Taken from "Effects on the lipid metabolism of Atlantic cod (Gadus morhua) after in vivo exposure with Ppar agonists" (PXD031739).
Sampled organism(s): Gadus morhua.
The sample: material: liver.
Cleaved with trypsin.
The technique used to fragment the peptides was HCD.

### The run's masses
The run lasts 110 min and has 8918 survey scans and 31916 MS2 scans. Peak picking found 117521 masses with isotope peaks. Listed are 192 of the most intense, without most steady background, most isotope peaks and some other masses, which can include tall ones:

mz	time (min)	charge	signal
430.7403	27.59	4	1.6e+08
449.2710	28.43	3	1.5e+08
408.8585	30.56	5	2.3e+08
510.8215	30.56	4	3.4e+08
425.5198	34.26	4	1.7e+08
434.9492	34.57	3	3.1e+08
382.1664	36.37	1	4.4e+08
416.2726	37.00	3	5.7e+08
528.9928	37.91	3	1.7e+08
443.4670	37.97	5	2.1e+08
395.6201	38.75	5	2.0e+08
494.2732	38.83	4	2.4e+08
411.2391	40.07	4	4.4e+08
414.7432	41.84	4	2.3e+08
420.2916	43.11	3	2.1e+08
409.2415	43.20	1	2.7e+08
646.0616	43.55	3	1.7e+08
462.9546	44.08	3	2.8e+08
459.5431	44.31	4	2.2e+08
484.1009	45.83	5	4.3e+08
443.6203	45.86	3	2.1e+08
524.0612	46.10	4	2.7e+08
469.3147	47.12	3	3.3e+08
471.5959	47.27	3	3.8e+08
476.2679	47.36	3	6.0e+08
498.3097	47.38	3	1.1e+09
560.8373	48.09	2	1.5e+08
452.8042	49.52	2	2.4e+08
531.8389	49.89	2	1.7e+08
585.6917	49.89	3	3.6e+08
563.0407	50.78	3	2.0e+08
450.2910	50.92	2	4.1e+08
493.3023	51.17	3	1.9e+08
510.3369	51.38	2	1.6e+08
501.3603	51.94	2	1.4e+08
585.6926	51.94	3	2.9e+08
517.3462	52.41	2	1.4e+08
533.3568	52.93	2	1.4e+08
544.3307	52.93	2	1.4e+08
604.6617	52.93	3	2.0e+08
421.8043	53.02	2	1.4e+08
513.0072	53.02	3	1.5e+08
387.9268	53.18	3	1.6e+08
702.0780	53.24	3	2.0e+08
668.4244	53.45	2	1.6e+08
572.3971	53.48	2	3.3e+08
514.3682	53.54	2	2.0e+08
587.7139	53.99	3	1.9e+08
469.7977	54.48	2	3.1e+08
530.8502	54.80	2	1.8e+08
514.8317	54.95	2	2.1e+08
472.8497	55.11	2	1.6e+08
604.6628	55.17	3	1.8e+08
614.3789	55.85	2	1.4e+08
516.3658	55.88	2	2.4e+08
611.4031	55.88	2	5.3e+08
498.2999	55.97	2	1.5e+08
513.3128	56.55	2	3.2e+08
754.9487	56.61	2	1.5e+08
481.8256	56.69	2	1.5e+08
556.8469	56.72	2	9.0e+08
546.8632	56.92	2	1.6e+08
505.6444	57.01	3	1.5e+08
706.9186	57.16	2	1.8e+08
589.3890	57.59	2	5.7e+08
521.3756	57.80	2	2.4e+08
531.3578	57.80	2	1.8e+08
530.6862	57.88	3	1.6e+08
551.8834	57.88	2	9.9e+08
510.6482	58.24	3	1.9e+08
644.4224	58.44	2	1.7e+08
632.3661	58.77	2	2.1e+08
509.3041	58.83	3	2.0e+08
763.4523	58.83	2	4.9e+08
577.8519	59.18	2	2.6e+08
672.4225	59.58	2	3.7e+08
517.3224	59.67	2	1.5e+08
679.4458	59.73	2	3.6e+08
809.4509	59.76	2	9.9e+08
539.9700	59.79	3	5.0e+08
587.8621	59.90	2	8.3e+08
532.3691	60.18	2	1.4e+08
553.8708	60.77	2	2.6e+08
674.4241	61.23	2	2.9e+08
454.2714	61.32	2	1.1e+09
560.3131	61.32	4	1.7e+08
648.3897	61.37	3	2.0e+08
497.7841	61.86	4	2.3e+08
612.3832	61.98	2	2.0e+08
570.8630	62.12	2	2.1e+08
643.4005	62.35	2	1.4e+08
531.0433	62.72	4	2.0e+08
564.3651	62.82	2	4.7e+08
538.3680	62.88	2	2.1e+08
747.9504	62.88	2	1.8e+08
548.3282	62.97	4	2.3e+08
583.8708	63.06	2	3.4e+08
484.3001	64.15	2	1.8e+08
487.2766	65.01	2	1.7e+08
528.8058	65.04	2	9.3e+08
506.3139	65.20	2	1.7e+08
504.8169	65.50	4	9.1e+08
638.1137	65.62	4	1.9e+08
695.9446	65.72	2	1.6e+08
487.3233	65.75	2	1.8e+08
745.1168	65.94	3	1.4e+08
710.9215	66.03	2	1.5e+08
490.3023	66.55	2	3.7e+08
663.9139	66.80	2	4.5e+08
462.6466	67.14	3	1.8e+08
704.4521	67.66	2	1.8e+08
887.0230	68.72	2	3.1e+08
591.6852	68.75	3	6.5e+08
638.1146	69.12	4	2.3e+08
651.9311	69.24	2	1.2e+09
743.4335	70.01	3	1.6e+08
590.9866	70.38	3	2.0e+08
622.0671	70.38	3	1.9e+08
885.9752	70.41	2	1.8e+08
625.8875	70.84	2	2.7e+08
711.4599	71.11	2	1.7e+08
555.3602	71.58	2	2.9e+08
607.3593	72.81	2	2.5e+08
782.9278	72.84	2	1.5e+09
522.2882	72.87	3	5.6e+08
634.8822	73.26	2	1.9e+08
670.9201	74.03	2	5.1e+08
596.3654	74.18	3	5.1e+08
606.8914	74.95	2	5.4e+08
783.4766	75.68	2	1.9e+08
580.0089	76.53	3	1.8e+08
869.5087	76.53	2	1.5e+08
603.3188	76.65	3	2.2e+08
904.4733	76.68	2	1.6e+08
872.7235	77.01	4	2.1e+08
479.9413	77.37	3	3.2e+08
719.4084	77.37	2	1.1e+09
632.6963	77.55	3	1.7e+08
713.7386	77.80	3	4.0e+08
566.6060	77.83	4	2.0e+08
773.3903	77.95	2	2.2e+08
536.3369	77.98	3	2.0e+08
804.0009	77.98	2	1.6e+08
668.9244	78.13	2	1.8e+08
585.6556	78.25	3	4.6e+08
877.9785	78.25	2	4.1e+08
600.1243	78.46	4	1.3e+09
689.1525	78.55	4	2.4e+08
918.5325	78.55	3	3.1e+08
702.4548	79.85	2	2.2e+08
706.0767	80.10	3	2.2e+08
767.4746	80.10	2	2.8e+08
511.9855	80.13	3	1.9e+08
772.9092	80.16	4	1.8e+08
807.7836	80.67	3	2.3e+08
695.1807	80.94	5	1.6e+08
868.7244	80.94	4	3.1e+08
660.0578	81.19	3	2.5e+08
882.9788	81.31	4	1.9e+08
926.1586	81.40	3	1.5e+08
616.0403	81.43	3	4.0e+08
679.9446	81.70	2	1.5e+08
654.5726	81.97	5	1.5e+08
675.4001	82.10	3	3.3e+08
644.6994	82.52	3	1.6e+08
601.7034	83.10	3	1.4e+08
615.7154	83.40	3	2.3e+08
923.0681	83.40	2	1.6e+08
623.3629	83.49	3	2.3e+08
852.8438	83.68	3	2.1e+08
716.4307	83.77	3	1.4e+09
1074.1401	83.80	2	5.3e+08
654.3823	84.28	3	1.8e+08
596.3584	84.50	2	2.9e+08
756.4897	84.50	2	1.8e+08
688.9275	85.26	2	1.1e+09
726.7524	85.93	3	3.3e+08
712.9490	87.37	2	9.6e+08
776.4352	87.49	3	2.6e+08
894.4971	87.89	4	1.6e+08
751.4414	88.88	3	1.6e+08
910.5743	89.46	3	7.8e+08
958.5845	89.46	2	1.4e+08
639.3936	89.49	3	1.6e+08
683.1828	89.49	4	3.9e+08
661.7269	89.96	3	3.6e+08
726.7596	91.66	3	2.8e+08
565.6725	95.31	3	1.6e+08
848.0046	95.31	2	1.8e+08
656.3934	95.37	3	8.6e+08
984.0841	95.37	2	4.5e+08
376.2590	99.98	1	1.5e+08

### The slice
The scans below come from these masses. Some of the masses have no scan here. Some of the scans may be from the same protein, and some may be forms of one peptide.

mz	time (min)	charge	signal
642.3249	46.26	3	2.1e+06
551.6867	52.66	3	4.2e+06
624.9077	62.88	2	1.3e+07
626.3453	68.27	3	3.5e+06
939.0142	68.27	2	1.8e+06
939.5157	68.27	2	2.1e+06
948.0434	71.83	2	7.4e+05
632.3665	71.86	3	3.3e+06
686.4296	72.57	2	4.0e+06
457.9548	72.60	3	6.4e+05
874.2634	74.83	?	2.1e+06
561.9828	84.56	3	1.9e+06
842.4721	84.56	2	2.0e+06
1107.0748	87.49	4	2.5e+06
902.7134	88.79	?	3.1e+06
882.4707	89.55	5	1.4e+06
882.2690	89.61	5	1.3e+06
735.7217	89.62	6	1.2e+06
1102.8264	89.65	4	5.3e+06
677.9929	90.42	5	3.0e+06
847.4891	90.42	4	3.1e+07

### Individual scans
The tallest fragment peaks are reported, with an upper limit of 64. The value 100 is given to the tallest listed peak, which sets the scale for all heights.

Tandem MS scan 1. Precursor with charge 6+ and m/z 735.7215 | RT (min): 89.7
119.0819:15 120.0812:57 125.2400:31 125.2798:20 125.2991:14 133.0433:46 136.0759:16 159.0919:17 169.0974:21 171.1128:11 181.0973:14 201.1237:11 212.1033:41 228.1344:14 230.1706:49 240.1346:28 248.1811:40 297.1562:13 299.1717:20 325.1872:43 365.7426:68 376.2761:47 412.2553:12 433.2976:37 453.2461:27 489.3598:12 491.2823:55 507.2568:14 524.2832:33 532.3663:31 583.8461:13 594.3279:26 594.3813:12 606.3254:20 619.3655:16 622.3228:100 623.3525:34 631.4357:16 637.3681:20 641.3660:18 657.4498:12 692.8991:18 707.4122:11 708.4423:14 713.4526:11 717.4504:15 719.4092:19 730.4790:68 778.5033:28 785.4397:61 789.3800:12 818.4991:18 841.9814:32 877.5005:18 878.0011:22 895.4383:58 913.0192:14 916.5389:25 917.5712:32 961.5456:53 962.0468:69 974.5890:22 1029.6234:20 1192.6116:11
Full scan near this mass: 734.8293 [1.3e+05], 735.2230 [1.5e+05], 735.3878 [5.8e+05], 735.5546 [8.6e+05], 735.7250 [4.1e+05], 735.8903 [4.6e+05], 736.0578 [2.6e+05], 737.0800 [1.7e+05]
Fragment annotation:
376.2761 → y1 +K[+229.1629]
730.4790 → y4 +PTR
365.7426 → y4 2+
916.5389 → y6 +AD
1029.6234 → y7 +L
583.8461 → y8 2+ +H
619.3655 → y9 2+ +A
692.8991 → y10 2+ +F
785.4397 → y12 2+ +GQ
841.9814 → y13 2+ +L
877.5005 → y14 2+ +A
913.0192 → y15 2+ +A
961.5456 → y16 2+ +P
641.3660 → y16 3+
491.2823 → b2 +[+229.1629]-FN
622.3228 → b3 +M
895.4383 → b5 +IC[+57.0215]
713.4526 → y4-NH3
594.3279 → a3
169.0974 → int. PA
171.1128 → int. LG
201.1237 → int. SL
228.1344 → int. VQ
240.1346 → int. PAA
299.1717 → int. LGQ
120.0812 → immonium F
133.0433 → immonium C(cam)
230.1706 → intact tag
878.0011 → y14 2+ isotope
962.0468 → y16 2+ isotope
Interpretation: [+229.1629]-FNMIC[+57.0215]PTFVQTDIINSLTC[+57.0215]PAALGQFAHLADPTRK[+229.1629] at M+3 - 80%; or [+229.1629]-FNMIC[+57.0215]PTFVQTDIIN[+0.9840]SLTC[+57.0215]PAALGQFAHLADPTRK[+229.1629] at M+2 - 5%
From: a variant or close relative of 15-hydroxyprostaglandin dehydrogenase [NAD(+)] (zgc:56585, A0A8C5B5R8)

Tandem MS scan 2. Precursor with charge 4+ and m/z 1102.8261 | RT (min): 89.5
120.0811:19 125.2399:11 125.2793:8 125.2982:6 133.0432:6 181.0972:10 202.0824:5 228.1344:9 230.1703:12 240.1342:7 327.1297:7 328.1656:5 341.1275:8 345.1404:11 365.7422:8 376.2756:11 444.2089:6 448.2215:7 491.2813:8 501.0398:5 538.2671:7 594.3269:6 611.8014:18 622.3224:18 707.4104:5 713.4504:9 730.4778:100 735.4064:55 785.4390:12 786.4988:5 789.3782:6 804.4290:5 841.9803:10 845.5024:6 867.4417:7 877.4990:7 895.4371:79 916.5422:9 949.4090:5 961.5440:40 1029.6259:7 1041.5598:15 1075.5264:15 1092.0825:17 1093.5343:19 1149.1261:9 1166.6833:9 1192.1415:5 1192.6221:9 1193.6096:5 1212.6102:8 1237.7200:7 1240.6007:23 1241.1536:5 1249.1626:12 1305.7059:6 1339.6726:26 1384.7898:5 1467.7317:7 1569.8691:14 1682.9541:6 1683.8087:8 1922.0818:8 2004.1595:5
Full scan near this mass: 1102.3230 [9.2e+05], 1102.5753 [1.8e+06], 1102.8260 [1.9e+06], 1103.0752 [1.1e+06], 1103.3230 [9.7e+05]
Fragment annotation:
376.2756 → y1 +K[+229.1629]
730.4778 → y4 +PTR
365.7422 → y4 2+
845.5024 → y5 +D
916.5422 → y6 +A
1029.6259 → y7 +L
1166.6833 → y8 +H
1237.7200 → y9 +A
1384.7898 → y10 +F
1569.8691 → y12 +GQ
785.4390 → y12 2+
1682.9541 → y13 +L
841.9803 → y13 2+
877.4990 → y14 2+ +A
1922.0818 → y16 +PA
961.5440 → y16 2+
1041.5598 → y17 2+ +C[+57.0215]
1092.0825 → y18 2+ +T
1192.1415 → y20 2+ +SL
1249.1626 → y21 2+ +N
1305.7059 → y22 2+ +I
491.2813 → b2 +[+229.1629]-FN
622.3224 → b3 +M
735.4064 → b4 +I
895.4371 → b5 +C[+57.0215]
1093.5343 → b7 +PT
1240.6007 → b8 +F
1339.6726 → b9 +V
1467.7317 → b10 +Q
1683.8087 → b12 +TD
713.4504 → y4-NH3
1075.5264 → b7-H2O
594.3269 → a3
707.4104 → a4
867.4417 → a5
1212.6102 → a8
202.0824 → int. NS
228.1344 → int. VQ
240.1342 → int. PAA
327.1297 → int. QTD-H2O
345.1404 → int. QTD
444.2089 → int. VQTD
120.0811 → immonium F
133.0432 → immonium C(cam)
230.1703 → intact tag
Interpretation: [+229.1629]-FNMIC[+57.0215]PTFVQTDIINSLTC[+57.0215]PAALGQFAHLADPTRK[+229.1629] at M+2 - 95%
From: a variant or close relative of 15-hydroxyprostaglandin dehydrogenase [NAD(+)] (zgc:56585, A0A8C5B5R8)

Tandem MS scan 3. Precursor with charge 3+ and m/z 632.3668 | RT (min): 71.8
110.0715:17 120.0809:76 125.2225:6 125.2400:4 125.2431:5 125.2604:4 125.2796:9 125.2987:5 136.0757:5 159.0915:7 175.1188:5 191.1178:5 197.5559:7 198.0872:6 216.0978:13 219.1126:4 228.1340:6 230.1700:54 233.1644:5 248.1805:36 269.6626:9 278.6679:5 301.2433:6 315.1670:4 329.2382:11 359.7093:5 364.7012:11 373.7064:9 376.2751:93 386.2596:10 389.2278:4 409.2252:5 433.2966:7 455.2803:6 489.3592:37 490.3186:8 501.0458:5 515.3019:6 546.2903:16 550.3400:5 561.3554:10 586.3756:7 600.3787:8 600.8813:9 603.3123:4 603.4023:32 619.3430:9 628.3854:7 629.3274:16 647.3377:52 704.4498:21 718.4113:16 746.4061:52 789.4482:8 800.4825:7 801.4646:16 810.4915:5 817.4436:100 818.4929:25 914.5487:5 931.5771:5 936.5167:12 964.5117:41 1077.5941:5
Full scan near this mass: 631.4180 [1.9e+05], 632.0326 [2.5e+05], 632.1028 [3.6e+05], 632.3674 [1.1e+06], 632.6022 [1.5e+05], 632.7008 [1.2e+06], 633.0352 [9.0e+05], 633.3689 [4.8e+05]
Fragment annotation:
376.2751 → y1 +K[+229.1629]
489.3592 → y2 +I
603.4023 → y3 +N
704.4498 → y4 +T
818.4929 → y5 +N
931.5771 → y6 +L
329.2382 → b1 +[+229.1629]-V
386.2596 → b2 +G
546.2903 → b3 +C[+57.0215]
647.3377 → b4 +T
746.4061 → b5 +V
817.4436 → b6 +A
964.5117 → b7 +F
1077.5941 → b8 +L
586.3756 → y3-NH3
800.4825 → y5-H2O
801.4646 → y5-NH3
914.5487 → y6-NH3
629.3274 → b4-H2O
301.2433 → a1
619.3430 → a4
718.4113 → a5
789.4482 → a6
936.5167 → a7
191.1178 → int. AF-CO
198.0872 → int. NT-H2O
216.0978 → int. NT
219.1126 → int. AF
228.1340 → int. LN
120.0809 → immonium F
230.1700 → intact tag
Interpretation: [+229.1629]-VGC[+57.0215]TVAFLNTNIK[+229.1629] - 99%
From: long-chain-fatty-acid--CoA ligase (SLC27A6, A0A8C5D0W8)

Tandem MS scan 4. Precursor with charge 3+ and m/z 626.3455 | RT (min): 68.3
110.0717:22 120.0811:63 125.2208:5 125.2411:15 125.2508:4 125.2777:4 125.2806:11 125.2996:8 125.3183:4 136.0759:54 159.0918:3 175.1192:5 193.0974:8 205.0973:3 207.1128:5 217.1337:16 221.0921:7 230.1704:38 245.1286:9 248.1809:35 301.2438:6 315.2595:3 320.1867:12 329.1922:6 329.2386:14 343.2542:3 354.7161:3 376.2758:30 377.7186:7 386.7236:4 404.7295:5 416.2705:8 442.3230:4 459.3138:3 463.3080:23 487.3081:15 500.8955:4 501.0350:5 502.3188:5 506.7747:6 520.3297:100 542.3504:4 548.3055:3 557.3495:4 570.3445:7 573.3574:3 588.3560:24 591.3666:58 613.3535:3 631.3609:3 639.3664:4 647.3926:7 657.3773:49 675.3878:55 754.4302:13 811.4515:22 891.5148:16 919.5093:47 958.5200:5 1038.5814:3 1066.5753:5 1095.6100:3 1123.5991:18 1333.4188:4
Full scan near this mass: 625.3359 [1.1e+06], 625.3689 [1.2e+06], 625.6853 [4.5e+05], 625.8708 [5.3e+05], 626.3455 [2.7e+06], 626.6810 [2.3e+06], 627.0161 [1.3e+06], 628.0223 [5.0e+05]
Fragment annotation:
376.2758 → y1 +K[+229.1629]
463.3080 → y2 +S
520.3297 → y3 +G
591.3666 → y4 +A
754.4302 → y5 +Y
377.7186 → y5 2+
811.4515 → y6 +G
958.5200 → y7 +F
329.2386 → b1 +[+229.1629]-V
416.2705 → b2 +S
487.3081 → b3 +A
588.3560 → b4 +T
675.3878 → b5 +S
919.5093 → b7 +PF
1066.5753 → b8 +F
1123.5991 → b9 +G
502.3188 → y3-H2O
573.3574 → y4-H2O
570.3445 → b4-H2O
657.3773 → b5-H2O
301.2438 → a1
459.3138 → a3
647.3926 → a5
891.5148 → a7
1038.5814 → a8
1095.6100 → a9
193.0974 → int. GY-CO
205.0973 → int. FG
217.1337 → int. PF-CO
221.0921 → int. GY
245.1286 → int. PF
120.0811 → immonium F
136.0759 → immonium Y
230.1704 → intact tag
Interpretation: [+229.1629]-VSATSPFFGYAGSK[+229.1629] - 99%
From: long-chain-fatty-acid--CoA ligase (SLC27A6, A0A8C5D0W8)

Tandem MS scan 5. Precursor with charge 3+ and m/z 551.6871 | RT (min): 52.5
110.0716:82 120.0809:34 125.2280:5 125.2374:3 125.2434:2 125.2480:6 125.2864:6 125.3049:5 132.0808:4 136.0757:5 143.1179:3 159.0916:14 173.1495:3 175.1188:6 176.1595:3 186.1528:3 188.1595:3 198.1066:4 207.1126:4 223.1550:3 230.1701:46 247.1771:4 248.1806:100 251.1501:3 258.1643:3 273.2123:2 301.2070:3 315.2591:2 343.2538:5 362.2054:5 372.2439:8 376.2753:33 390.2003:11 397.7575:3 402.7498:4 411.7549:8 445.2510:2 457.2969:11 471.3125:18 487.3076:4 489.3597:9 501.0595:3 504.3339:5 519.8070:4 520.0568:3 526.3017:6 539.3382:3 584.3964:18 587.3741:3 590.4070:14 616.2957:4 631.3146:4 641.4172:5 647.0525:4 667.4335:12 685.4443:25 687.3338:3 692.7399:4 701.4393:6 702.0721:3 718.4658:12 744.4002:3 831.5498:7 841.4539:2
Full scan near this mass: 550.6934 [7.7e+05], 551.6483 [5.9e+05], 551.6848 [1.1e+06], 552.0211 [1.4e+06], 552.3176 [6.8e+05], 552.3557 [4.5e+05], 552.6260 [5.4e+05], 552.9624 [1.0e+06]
Fragment annotation:
376.2753 → y1 +K[+229.1629]
489.3597 → y2 +L
590.4070 → y3 +T
718.4658 → y4 +Q
831.5498 → y5 +L
301.2070 → b1 +[+229.1629]-A
372.2439 → b2 +A
471.3125 → b3 +V
584.3964 → b4 +I
685.4443 → b5 +T
411.7549 → b6 2+ +H
701.4393 → y4-NH3
667.4335 → b5-H2O
402.7498 → b6-H2O 2+
273.2123 → a1
223.1550 → int. HL-CO
251.1501 → int. HL
110.0716 → immonium H
230.1701 → intact tag
Interpretation: [+229.1629]-AAVITHLQTLK[+229.1629] - 99%
From: long-chain-fatty-acid--CoA ligase (SLC27A6, A0A8C5D0W8)

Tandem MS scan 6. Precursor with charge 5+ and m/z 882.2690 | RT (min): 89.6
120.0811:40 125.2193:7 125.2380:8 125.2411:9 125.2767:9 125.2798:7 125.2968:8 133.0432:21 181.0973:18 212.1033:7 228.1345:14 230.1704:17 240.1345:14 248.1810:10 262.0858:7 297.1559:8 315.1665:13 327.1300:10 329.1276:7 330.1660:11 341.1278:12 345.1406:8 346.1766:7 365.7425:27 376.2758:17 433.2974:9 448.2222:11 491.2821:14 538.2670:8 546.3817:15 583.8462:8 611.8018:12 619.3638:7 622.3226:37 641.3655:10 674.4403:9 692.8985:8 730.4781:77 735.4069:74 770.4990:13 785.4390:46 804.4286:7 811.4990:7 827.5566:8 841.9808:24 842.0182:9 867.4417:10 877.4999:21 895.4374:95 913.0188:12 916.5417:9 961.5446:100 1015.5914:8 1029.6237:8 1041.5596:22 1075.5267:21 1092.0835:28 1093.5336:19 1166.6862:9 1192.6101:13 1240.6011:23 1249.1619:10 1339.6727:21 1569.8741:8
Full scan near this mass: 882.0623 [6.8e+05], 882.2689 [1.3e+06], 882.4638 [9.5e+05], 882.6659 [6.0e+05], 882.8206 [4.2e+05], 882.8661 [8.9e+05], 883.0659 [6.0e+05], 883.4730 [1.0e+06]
Fragment annotation:
376.2758 → y1 +K[+229.1629]
730.4781 → y4 +PTR
365.7425 → y4 2+
916.5417 → y6 +AD
1029.6237 → y7 +L
1166.6862 → y8 +H
583.8462 → y8 2+
619.3638 → y9 2+ +A
692.8985 → y10 2+ +F
1569.8741 → y12 +GQ
785.4390 → y12 2+
841.9808 → y13 2+ +L
877.4999 → y14 2+ +A
913.0188 → y15 2+ +A
961.5446 → y16 2+ +P
641.3655 → y16 3+
1041.5596 → y17 2+ +C[+57.0215]
1092.0835 → y18 2+ +T
1249.1619 → y21 2+ +NSL
491.2821 → b2 +[+229.1629]-FN
622.3226 → b3 +M
735.4069 → b4 +I
895.4374 → b5 +C[+57.0215]
1093.5336 → b7 +PT
1240.6011 → b8 +F
1339.6727 → b9 +V
1075.5267 → b7-H2O
867.4417 → a5
228.1345 → int. VQ
240.1345 → int. PAA
262.0858 → int. TC[+57.0215]
297.1559 → int. INS-H2O
315.1665 → int. INS
327.1300 → int. QTD-H2O
329.1276 → int. C[+57.0215]PA
330.1660 → int. TDI
345.1406 → int. QTD
346.1766 → int. PTF
120.0811 → immonium F
133.0432 → immonium C(cam)
230.1704 → intact tag
Interpretation: [+229.1629]-FNMIC[+57.0215]PTFVQTDIINSLTC[+57.0215]PAALGQFAHLADPTRK[+229.1629] at M+1 - 85%
From: a variant or close relative of 15-hydroxyprostaglandin dehydrogenase [NAD(+)] (zgc:56585, A0A8C5B5R8)

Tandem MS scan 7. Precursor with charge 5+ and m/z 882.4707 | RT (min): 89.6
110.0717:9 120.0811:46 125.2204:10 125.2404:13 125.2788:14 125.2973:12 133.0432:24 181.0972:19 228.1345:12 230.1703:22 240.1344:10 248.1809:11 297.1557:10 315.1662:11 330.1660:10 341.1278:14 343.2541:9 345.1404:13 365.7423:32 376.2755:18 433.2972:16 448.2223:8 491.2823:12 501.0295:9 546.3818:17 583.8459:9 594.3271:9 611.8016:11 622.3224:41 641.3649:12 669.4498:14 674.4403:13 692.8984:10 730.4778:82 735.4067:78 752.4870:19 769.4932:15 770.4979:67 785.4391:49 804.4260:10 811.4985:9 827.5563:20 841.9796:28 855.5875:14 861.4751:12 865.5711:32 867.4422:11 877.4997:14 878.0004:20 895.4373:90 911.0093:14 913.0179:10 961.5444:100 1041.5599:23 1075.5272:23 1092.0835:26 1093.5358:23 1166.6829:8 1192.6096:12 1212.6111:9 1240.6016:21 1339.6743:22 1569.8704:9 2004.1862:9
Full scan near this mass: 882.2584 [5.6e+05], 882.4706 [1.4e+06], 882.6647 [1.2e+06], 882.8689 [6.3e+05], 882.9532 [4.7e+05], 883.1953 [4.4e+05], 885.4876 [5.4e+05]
Fragment annotation:
376.2755 → y1 +K[+229.1629]
730.4778 → y4 +PTR
365.7423 → y4 2+
1166.6829 → y8
583.8459 → y8 2+
692.8984 → y10 2+ +FA
1569.8704 → y12 +GQ
785.4391 → y12 2+
841.9796 → y13 2+ +L
877.4997 → y14 2+ +A
913.0179 → y15 2+ +A
961.5444 → y16 2+ +P
641.3649 → y16 3+
1041.5599 → y17 2+ +C[+57.0215]
1092.0835 → y18 2+ +T
491.2823 → b2 +[+229.1629]-FN
622.3224 → b3 +M
735.4067 → b4 +I
895.4373 → b5 +C[+57.0215]
1093.5358 → b7 +PT
1240.6016 → b8 +F
1339.6743 → b9 +V
1075.5272 → b7-H2O
594.3271 → a3
867.4422 → a5
1212.6111 → a8
228.1345 → int. VQ
240.1344 → int. PAA
297.1557 → int. INS-H2O
315.1662 → int. INS
330.1660 → int. TDI
345.1404 → int. QTD
110.0717 → immonium H
120.0811 → immonium F
133.0432 → immonium C(cam)
230.1703 → intact tag
878.0004 → y14 2+ isotope
Interpretation: [+229.1629]-FNMIC[+57.0215]PTFVQTDIINSLTC[+57.0215]PAALGQFAHLADPTRK[+229.1629] at M+2 - 80%; or [+229.1629]-FNMIC[+57.0215]PTFVQTDIIN[+0.9840]SLTC[+57.0215]PAALGQFAHLADPTRK[+229.1629] at M+1 - 5%
From: a variant or close relative of 15-hydroxyprostaglandin dehydrogenase [NAD(+)] (zgc:56585, A0A8C5B5R8)

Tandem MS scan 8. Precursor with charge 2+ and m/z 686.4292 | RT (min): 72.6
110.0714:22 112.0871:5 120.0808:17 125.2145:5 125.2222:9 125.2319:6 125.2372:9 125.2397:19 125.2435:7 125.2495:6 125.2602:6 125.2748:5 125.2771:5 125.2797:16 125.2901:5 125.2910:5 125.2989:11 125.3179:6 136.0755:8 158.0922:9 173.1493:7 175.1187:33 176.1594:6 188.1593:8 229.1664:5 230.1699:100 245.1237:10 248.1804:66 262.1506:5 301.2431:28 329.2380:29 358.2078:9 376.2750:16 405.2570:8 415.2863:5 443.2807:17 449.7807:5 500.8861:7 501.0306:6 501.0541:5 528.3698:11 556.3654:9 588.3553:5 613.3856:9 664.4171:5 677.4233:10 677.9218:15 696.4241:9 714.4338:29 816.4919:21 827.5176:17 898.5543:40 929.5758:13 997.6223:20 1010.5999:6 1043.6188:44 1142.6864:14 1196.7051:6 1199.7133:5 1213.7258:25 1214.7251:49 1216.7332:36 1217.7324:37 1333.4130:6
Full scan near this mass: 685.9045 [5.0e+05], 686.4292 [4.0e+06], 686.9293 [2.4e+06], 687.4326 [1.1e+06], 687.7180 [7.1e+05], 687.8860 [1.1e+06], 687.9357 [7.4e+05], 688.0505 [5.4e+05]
Fragment annotation:
175.1187 → y1 +R
262.1506 → y2 +S
816.4919 → y8
929.5758 → y9 +L
1043.6188 → y10 +N
329.2380 → b1 +[+229.1629]-V
443.2807 → b2 +N
556.3654 → b3 +L
613.3856 → b4 +G
714.4338 → b5 +T
827.5176 → b6 +L
898.5543 → b7 +A
997.6223 → b8 +V
158.0922 → y1-NH3
245.1237 → y2-NH3
358.2078 → y3-NH3
696.4241 → b5-H2O
301.2431 → a1
415.2863 → a2
528.3698 → a3
677.4233 → precursor-H2O 2+
677.9218 → precursor-NH3 2+
112.0871 → immonium R-NH3
230.1699 → intact tag
Interpretation: [+229.1629]-VNLGTLAVLSR - 99%
From: von Willebrand factor A domain containing 8 (VWA8, A0A8C4Z7X2)

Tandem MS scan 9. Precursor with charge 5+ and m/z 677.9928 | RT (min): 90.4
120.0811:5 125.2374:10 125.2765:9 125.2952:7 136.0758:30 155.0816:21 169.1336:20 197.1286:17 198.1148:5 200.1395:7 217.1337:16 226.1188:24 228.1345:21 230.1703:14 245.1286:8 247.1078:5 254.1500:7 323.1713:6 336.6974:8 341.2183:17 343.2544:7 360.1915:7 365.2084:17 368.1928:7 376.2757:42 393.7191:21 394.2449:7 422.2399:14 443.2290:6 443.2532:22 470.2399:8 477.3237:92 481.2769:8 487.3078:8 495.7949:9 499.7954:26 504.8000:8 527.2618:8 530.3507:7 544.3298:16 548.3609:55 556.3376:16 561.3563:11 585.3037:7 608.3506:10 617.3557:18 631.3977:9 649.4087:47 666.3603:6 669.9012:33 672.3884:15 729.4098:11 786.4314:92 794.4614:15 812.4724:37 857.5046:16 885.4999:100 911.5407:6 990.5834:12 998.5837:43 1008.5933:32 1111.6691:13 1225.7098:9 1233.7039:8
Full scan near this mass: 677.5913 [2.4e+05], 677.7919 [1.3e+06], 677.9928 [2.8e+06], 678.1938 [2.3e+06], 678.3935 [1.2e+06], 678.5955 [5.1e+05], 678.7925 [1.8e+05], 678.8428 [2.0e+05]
Fragment annotation:
376.2757 → y1 +K[+229.1629]
477.3237 → y2 +T
548.3609 → y3 +A
649.4087 → y4 +T
812.4724 → y5 +Y
911.5407 → y6 +V
1008.5933 → y7 +P
504.8000 → y7 2+
1233.7039 → y10 +PGA
617.3557 → y10 2+
343.2544 → b1 +[+229.1629]-L
487.3078 → b3 +SG
544.3298 → b4 +G
672.3884 → b5 +Q
729.4098 → b6 +G
786.4314 → b7 +G
885.4999 → b8 +V
998.5837 → b9 +I
1111.6691 → b10 +I
1225.7098 → b11 +N
530.3507 → y3-H2O
631.3977 → y4-H2O
794.4614 → y5-H2O
990.5834 → y7-H2O
495.7949 → y7-H2O 2+
608.3506 → y10-H2O 2+
857.5046 → a8
155.0816 → int. GP
169.1336 → int. PV-CO
197.1286 → int. PV
200.1395 → int. IN-CO
217.1337 → int. PF-CO
226.1188 → int. PGA
228.1345 → int. IN
245.1286 → int. PF
323.1713 → int. PGAP
341.2183 → int. IIN
360.1915 → int. PVY
422.2399 → int. PGAPV
470.2399 → int. PFPGA
585.3037 → int. PGAPVY
120.0811 → immonium F
136.0758 → immonium Y
230.1703 → intact tag
Interpretation: [+229.1629]-LSGGQGGVIINIASLAGLGPFPGAPVYTATK[+229.1629] at M+1 - 99%
From: a variant or close relative of 15-hydroxyprostaglandin dehydrogenase [NAD(+)] (zgc:56585, A0A8C5B5R8)

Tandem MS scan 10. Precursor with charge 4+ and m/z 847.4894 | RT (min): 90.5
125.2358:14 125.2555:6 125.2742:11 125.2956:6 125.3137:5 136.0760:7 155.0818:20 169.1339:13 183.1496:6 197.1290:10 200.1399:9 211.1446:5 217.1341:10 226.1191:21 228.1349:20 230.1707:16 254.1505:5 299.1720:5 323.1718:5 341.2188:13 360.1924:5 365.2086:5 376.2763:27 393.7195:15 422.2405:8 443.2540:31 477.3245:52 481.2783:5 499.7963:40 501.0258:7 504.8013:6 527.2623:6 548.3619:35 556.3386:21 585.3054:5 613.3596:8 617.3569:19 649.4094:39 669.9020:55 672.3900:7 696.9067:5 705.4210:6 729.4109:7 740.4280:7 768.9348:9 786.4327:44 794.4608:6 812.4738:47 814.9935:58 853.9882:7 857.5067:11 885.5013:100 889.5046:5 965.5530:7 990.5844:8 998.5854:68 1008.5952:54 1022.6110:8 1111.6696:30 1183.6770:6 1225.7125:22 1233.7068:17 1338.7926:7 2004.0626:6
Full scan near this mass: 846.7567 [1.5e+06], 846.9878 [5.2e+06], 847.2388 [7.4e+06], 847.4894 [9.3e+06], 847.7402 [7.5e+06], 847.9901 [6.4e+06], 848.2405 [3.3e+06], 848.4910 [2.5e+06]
Fragment annotation:
376.2763 → y1 +K[+229.1629]
477.3245 → y2 +T
548.3619 → y3 +A
649.4094 → y4 +T
812.4738 → y5 +Y
1008.5952 → y7 +PV
504.8013 → y7 2+
1233.7068 → y10 +PGA
617.3569 → y10 2+
672.3900 → b5
729.4109 → b6 +G
786.4327 → b7 +G
885.5013 → b8 +V
998.5854 → b9 +I
1111.6696 → b10 +I
1225.7125 → b11 +N
1338.7926 → b12 +I
794.4608 → y5-H2O
990.5844 → y7-H2O
857.5067 → a8
155.0818 → int. GP
169.1339 → int. PV-CO
197.1290 → int. PV
200.1399 → int. IN-CO
226.1191 → int. PGA
228.1349 → int. IN
299.1720 → int. NIA
323.1718 → int. PGAP
341.2188 → int. IIN
360.1924 → int. PVY
422.2405 → int. PGAPV
585.3054 → int. PGAPVY
136.0760 → immonium Y
230.1707 → intact tag
Interpretation: [+229.1629]-LSGGQGGVIINIASLAGLGPFPGAPVYTATK[+229.1629] at M+2 - 99%
From: a variant or close relative of 15-hydroxyprostaglandin dehydrogenase [NAD(+)] (zgc:56585, A0A8C5B5R8)

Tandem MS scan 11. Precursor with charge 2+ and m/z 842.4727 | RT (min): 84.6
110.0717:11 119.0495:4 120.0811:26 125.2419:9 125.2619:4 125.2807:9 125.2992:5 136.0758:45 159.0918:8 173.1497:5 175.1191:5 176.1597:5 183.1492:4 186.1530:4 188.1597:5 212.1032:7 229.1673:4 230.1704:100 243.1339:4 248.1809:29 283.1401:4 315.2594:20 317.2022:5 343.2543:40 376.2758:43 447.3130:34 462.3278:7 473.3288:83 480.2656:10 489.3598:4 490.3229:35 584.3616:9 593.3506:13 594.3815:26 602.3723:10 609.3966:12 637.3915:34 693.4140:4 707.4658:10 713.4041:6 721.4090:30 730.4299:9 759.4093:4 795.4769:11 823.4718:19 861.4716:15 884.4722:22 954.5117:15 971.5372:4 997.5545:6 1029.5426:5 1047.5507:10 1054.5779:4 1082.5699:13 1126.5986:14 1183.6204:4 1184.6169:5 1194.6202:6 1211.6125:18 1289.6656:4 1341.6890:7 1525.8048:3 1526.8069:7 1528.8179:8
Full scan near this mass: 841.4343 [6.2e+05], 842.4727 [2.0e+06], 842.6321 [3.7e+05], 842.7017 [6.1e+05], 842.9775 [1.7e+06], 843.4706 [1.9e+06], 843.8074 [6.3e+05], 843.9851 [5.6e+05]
Fragment annotation:
376.2758 → y1 +K[+229.1629]
473.3288 → y2 +P
602.3723 → y3 +E
730.4299 → y4 +Q
861.4716 → y5 +M
1047.5507 → y6 +W
1194.6202 → y7 +F
1341.6890 → y8 +F
343.2543 → b1 +[+229.1629]-L
490.3229 → b2 +F
637.3915 → b3 +F
823.4718 → b4 +W
954.5117 → b5 +M
1082.5699 → b6 +Q
1211.6125 → b7 +E
584.3616 → y3-H2O
713.4041 → y4-NH3
1029.5426 → y6-H2O
315.2594 → a1
462.3278 → a2
609.3966 → a3
795.4769 → a4
1054.5779 → a6
1183.6204 → a7
120.0811 → immonium F
159.0918 → immonium W
230.1704 → intact tag
1184.6169 → a7 isotope
Interpretation: [+229.1629]-LFFWMQEPK[+229.1629] - 99%
From: Proteasomal ubiquitin receptor ADRM1-like (LOC115551096, A0A8C4Z3R7)

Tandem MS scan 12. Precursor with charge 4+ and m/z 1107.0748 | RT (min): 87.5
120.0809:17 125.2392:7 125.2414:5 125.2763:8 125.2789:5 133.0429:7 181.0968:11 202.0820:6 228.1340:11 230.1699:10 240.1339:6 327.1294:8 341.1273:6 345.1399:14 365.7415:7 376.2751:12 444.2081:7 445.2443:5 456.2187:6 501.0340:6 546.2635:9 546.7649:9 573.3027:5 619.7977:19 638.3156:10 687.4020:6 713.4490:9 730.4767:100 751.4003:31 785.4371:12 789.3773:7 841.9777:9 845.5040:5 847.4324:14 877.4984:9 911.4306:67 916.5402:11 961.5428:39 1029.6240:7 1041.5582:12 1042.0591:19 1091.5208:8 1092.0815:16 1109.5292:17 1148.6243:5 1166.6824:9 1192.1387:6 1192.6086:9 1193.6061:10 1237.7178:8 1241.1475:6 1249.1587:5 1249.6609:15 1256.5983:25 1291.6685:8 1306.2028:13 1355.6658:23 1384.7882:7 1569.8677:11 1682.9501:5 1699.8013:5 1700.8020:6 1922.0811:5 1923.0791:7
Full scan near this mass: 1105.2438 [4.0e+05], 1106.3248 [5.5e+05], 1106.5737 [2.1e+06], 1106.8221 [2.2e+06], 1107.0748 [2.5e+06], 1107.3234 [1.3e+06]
Fragment annotation:
376.2751 → y1 +K[+229.1629]
730.4767 → y4 +PTR
365.7415 → y4 2+
845.5040 → y5 +D
916.5402 → y6 +A
1029.6240 → y7 +L
1166.6824 → y8 +H
1237.7178 → y9 +A
1384.7882 → y10 +F
1569.8677 → y12 +GQ
785.4371 → y12 2+
1682.9501 → y13 +L
841.9777 → y13 2+
877.4984 → y14 2+ +A
1922.0811 → y16 +PA
961.5428 → y16 2+
1041.5582 → y17 2+ +C[+57.0215]
1092.0815 → y18 2+ +T
1148.6243 → y19 2+ +L
1192.1387 → y20 2+ +S
1249.6609 → y21 2+ +N[+0.9840]
1306.2028 → y22 2+ +I
638.3156 → b3 +[+229.1629]-FNM[+15.9949]
751.4003 → b4 +I
911.4306 → b5 +C[+57.0215]
1109.5292 → b7 +PT
1256.5983 → b8 +F
1355.6658 → b9 +V
1699.8013 → b12 +QTD
713.4490 → y4-NH3
1241.1475 → y21-NH3 2+
687.4020 → b4-CH4SO
847.4324 → b5-CH4SO
1091.5208 → b7-H2O
1192.6086 → b8-CH4SO
1291.6685 → b9-CH4SO
228.1340 → int. VQ
240.1339 → int. PAA
327.1294 → int. QTD-H2O
345.1399 → int. QTD
444.2081 → int. VQTD
445.2443 → int. PTFV
573.3027 → int. PTFVQ
120.0809 → immonium F
133.0429 → immonium C(cam)
230.1699 → intact tag
1042.0591 → y17 2+ isotope
1193.6061 → b8-CH4SO isotope
1700.8020 → b12 isotope
1923.0791 → y16 isotope
Interpretation: [+229.1629]-FNM[+15.9949]IC[+57.0215]PTFVQTDIIN[+0.9840]SLTC[+57.0215]PAALGQFAHLADPTRK[+229.1629] at M+2 - 60%; or [+229.1629]-FNM[+15.9949]IC[+57.0215]PTFVQTDIINSLTC[+57.0215]PAALGQFAHLADPTRK[+229.1629] at M+3 - 25%
From: a variant or close relative of 15-hydroxyprostaglandin dehydrogenase [NAD(+)] (zgc:56585, A0A8C5B5R8)

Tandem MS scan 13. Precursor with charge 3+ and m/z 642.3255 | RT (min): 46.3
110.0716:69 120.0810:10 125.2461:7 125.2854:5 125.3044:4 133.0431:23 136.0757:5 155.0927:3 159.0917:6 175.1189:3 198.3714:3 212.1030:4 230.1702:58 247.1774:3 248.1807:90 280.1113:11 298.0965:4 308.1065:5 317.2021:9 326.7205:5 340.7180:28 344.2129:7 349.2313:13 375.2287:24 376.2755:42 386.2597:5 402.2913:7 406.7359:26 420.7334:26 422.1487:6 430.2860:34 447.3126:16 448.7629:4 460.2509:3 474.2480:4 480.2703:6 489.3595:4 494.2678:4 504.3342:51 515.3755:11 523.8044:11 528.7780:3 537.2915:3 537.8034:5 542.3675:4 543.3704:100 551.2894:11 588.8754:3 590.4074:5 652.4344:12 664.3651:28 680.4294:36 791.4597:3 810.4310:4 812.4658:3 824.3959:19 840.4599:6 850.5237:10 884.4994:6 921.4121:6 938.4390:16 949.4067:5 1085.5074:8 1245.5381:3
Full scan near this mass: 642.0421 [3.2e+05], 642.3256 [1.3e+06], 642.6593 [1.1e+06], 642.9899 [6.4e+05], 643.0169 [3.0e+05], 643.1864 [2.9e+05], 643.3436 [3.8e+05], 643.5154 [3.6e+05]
Fragment annotation:
376.2755 → y1 +K[+229.1629]
447.3126 → y2 +A
504.3342 → y3 +G
664.3651 → y4 +C[+57.0215]
824.3959 → y5 +C[+57.0215]
938.4390 → y6 +N
1085.5074 → y7 +F
1245.5381 → y8 +C[+57.0215]
317.2021 → b1 +[+229.1629]-S
430.2860 → b2 +L
543.3704 → b3 +L
680.4294 → b4 +H
340.7180 → b4 2+
840.4599 → b5 +C[+57.0215]
420.7334 → b5 2+
494.2678 → b6 2+ +F
551.2894 → b7 2+ +N
921.4121 → y6-NH3
402.2913 → a2
515.3755 → a3
652.4344 → a4
812.4658 → a5
280.1113 → int. C[+57.0215]F-CO
298.0965 → int. HC[+57.0215]
308.1065 → int. C[+57.0215]F
422.1487 → int. C[+57.0215]FN
110.0716 → immonium H
120.0810 → immonium F
133.0431 → immonium C(cam)
230.1702 → intact tag
Interpretation: [+229.1629]-SLLHC[+57.0215]FNC[+57.0215]C[+57.0215]GAK[+229.1629] - 99%
From: long-chain-fatty-acid--CoA ligase (SLC27A6, A0A8C5D0W8)

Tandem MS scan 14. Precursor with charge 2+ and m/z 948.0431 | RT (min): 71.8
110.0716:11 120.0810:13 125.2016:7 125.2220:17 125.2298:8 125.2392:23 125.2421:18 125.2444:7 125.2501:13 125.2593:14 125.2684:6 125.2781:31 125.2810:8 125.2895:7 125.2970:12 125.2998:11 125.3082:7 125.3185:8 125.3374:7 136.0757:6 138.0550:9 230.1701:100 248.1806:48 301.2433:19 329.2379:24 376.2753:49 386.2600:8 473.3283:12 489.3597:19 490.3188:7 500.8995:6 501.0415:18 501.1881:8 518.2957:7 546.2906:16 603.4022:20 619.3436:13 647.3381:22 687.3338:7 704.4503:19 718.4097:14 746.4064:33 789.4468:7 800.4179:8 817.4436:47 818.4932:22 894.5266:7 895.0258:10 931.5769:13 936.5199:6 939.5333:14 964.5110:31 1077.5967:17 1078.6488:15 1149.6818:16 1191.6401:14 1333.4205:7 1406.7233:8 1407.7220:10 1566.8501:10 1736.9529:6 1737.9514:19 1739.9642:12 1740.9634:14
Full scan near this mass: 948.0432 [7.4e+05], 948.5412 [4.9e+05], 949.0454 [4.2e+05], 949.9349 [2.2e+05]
The same neutral mass as scan 3, at another charge and at about the same time. The peaks in common include scan 3's b7, b8, y1, y2, y3, y4, y5 and y6.
Fragment annotation:
376.2753 → y1 +K[+229.1629]
489.3597 → y2 +I
603.4022 → y3 +N
704.4503 → y4 +T
818.4932 → y5 +N
931.5769 → y6 +L
1078.6488 → y7 +F
1149.6818 → y8 +A
1566.8501 → y12
329.2379 → b1 +[+229.1629]-V
386.2600 → b2 +G
546.2906 → b3 +C[+57.0215]
647.3381 → b4 +T
746.4064 → b5 +V
817.4436 → b6 +A
964.5110 → b7 +F
1077.5967 → b8 +L
1191.6401 → b9 +N
1406.7233 → b11 +TN
301.2433 → a1
518.2957 → a3
619.3436 → a4
718.4097 → a5
789.4468 → a6
936.5199 → a7
939.5333 → precursor-NH3 2+
120.0810 → immonium F
230.1701 → intact tag
1407.7220 → b11 isotope
Interpretation: [+229.1629]-VGC[+57.0215]TVAFLNTNIK[+229.1629] - 99%
From: long-chain-fatty-acid--CoA ligase (SLC27A6, A0A8C5D0W8)

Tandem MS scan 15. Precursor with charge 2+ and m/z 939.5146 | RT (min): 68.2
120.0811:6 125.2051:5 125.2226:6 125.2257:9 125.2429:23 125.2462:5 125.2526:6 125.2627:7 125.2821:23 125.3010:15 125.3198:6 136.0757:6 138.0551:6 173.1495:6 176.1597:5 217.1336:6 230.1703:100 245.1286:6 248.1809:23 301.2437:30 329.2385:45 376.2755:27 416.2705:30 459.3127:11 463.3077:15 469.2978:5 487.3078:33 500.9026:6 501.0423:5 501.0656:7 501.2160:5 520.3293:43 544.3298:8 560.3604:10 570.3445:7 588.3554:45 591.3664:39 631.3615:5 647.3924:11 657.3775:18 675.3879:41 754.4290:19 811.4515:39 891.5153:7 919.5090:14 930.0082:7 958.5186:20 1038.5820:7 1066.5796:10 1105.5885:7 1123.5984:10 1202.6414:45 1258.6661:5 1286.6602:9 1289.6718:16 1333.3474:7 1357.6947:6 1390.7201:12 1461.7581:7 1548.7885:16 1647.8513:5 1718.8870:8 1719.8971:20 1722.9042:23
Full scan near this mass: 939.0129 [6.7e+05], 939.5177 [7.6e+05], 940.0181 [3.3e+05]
Fragment annotation:
376.2755 → y1 +K[+229.1629]
463.3077 → y2 +S
520.3293 → y3 +G
591.3664 → y4 +A
754.4290 → y5 +Y
811.4515 → y6 +G
958.5186 → y7 +F
1105.5885 → y8 +F
1202.6414 → y9 +P
1289.6718 → y10 +S
1390.7201 → y11 +T
1461.7581 → y12 +A
1548.7885 → y13 +S
329.2385 → b1 +[+229.1629]-V
416.2705 → b2 +S
487.3078 → b3 +A
588.3554 → b4 +T
675.3879 → b5 +S
919.5090 → b7 +PF
1066.5796 → b8 +F
1123.5984 → b9 +G
1286.6602 → b10 +Y
1357.6947 → b11 +A
469.2978 → b3-H2O
570.3445 → b4-H2O
657.3775 → b5-H2O
301.2437 → a1
459.3127 → a3
560.3604 → a4
647.3924 → a5
891.5153 → a7
1038.5820 → a8
1258.6661 → a10
930.0082 → precursor-H2O 2+
217.1336 → int. PF-CO
245.1286 → int. PF
120.0811 → immonium F
136.0757 → immonium Y
230.1703 → intact tag
Interpretation: [+229.1629]-VSATSPFFGYAGSK[+229.1629] at M+1 - 99%
From: long-chain-fatty-acid--CoA ligase (SLC27A6, A0A8C5D0W8)

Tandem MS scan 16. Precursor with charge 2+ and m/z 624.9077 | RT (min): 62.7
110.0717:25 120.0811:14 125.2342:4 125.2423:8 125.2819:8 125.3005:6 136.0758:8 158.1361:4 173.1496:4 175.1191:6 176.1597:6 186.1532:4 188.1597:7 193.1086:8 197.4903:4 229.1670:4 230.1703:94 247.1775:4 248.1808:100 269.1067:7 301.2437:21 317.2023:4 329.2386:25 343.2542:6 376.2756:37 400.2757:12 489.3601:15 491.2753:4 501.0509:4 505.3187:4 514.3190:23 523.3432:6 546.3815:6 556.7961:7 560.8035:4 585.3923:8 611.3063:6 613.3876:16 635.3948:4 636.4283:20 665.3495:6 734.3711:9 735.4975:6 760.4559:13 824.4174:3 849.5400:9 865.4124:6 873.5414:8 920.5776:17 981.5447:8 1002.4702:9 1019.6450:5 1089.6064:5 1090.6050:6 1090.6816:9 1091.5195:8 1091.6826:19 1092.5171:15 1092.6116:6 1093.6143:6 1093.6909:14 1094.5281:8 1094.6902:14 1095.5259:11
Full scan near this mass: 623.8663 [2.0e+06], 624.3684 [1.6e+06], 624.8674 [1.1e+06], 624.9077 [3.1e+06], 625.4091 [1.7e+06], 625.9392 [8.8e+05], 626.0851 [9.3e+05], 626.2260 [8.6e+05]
Fragment annotation:
376.2756 → y1 +K[+229.1629]
489.3601 → y2 +L
636.4283 → y3 +F
735.4975 → y4 +V
849.5400 → y5 +N
920.5776 → y6 +A
329.2386 → b1 +[+229.1629]-V
400.2757 → b2 +A
514.3190 → b3 +N
613.3876 → b4 +V
760.4559 → b5 +F
873.5414 → b6 +L
301.2437 → a1
585.3923 → a4
120.0811 → immonium F
230.1703 → intact tag
Interpretation: [+229.1629]-VANVFLK[+229.1629] - 99%
From: long-chain-fatty-acid--CoA ligase (SLC27A6, A0A8C5D0W8)

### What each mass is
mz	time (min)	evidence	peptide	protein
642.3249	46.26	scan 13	[+229.1629]-SLLHC[+57.0215]FNC[+57.0215]C[+57.0215]GAK[+229.1629]	SLC27A6
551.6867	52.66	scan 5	[+229.1629]-AAVITHLQTLK[+229.1629]	SLC27A6
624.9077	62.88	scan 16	[+229.1629]-VANVFLK[+229.1629]	SLC27A6
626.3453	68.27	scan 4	[+229.1629]-VSATSPFFGYAGSK[+229.1629]	SLC27A6
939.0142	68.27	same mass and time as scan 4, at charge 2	[+229.1629]-VSATSPFFGYAGSK[+229.1629]	SLC27A6
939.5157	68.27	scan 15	[+229.1629]-VSATSPFFGYAGSK[+229.1629] at M+1	SLC27A6
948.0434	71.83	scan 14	[+229.1629]-VGC[+57.0215]TVAFLNTNIK[+229.1629]	SLC27A6
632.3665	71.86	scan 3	[+229.1629]-VGC[+57.0215]TVAFLNTNIK[+229.1629]	SLC27A6
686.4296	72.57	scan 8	[+229.1629]-VNLGTLAVLSR	VWA8
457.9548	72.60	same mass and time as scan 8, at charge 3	[+229.1629]-VNLGTLAVLSR	VWA8
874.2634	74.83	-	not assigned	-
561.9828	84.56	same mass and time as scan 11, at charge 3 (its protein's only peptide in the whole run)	[+229.1629]-LFFWMQEPK[+229.1629]	Proteasomal ubiquitin receptor ADRM1-like (A0A8C4Z3R7) (rests on one peptide)
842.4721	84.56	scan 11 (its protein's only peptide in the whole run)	[+229.1629]-LFFWMQEPK[+229.1629]	Proteasomal ubiquitin receptor ADRM1-like (A0A8C4Z3R7) (rests on one peptide)
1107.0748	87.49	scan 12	[+229.1629]-FNM[+15.9949]IC[+57.0215]PTFVQTDIIN[+0.9840]SLTC[+57.0215]PAALGQFAHLADPTRK[+229.1629] at M+2 (uncertain)	a variant or close relative of 15-hydroxyprostaglandin dehydrogenase [NAD(+)] (A0A8C5B5R8)
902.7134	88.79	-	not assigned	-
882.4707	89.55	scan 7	[+229.1629]-FNMIC[+57.0215]PTFVQTDIINSLTC[+57.0215]PAALGQFAHLADPTRK[+229.1629] at M+2 (uncertain)	a variant or close relative of 15-hydroxyprostaglandin dehydrogenase [NAD(+)] (A0A8C5B5R8)
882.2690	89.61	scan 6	[+229.1629]-FNMIC[+57.0215]PTFVQTDIINSLTC[+57.0215]PAALGQFAHLADPTRK[+229.1629] at M+1	a variant or close relative of 15-hydroxyprostaglandin dehydrogenase [NAD(+)] (A0A8C5B5R8)
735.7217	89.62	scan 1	[+229.1629]-FNMIC[+57.0215]PTFVQTDIINSLTC[+57.0215]PAALGQFAHLADPTRK[+229.1629] at M+3 (uncertain)	a variant or close relative of 15-hydroxyprostaglandin dehydrogenase [NAD(+)] (A0A8C5B5R8)
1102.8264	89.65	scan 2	[+229.1629]-FNMIC[+57.0215]PTFVQTDIINSLTC[+57.0215]PAALGQFAHLADPTRK[+229.1629] at M+2	a variant or close relative of 15-hydroxyprostaglandin dehydrogenase [NAD(+)] (A0A8C5B5R8)
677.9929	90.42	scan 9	[+229.1629]-LSGGQGGVIINIASLAGLGPFPGAPVYTATK[+229.1629] at M+1	a variant or close relative of 15-hydroxyprostaglandin dehydrogenase [NAD(+)] (A0A8C5B5R8)
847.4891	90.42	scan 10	[+229.1629]-LSGGQGGVIINIASLAGLGPFPGAPVYTATK[+229.1629] at M+2	a variant or close relative of 15-hydroxyprostaglandin dehydrogenase [NAD(+)] (A0A8C5B5R8)

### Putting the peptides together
- Scans 1, 2, 6, 7, 9, 10 and 12: 2 peptides of 15-hydroxyprostaglandin dehydrogenase [NAD(+)] (zgc:56585, A0A8C5B5R8) or of its close relatives.
- Scans 3, 4, 5, 13, 14, 15 and 16: 5 peptides of long-chain-fatty-acid--CoA ligase (SLC27A6, A0A8C5D0W8). These scans cover residues 94-100, 130-142, 145-156, 238-248 and 433-446 of its 633 residues.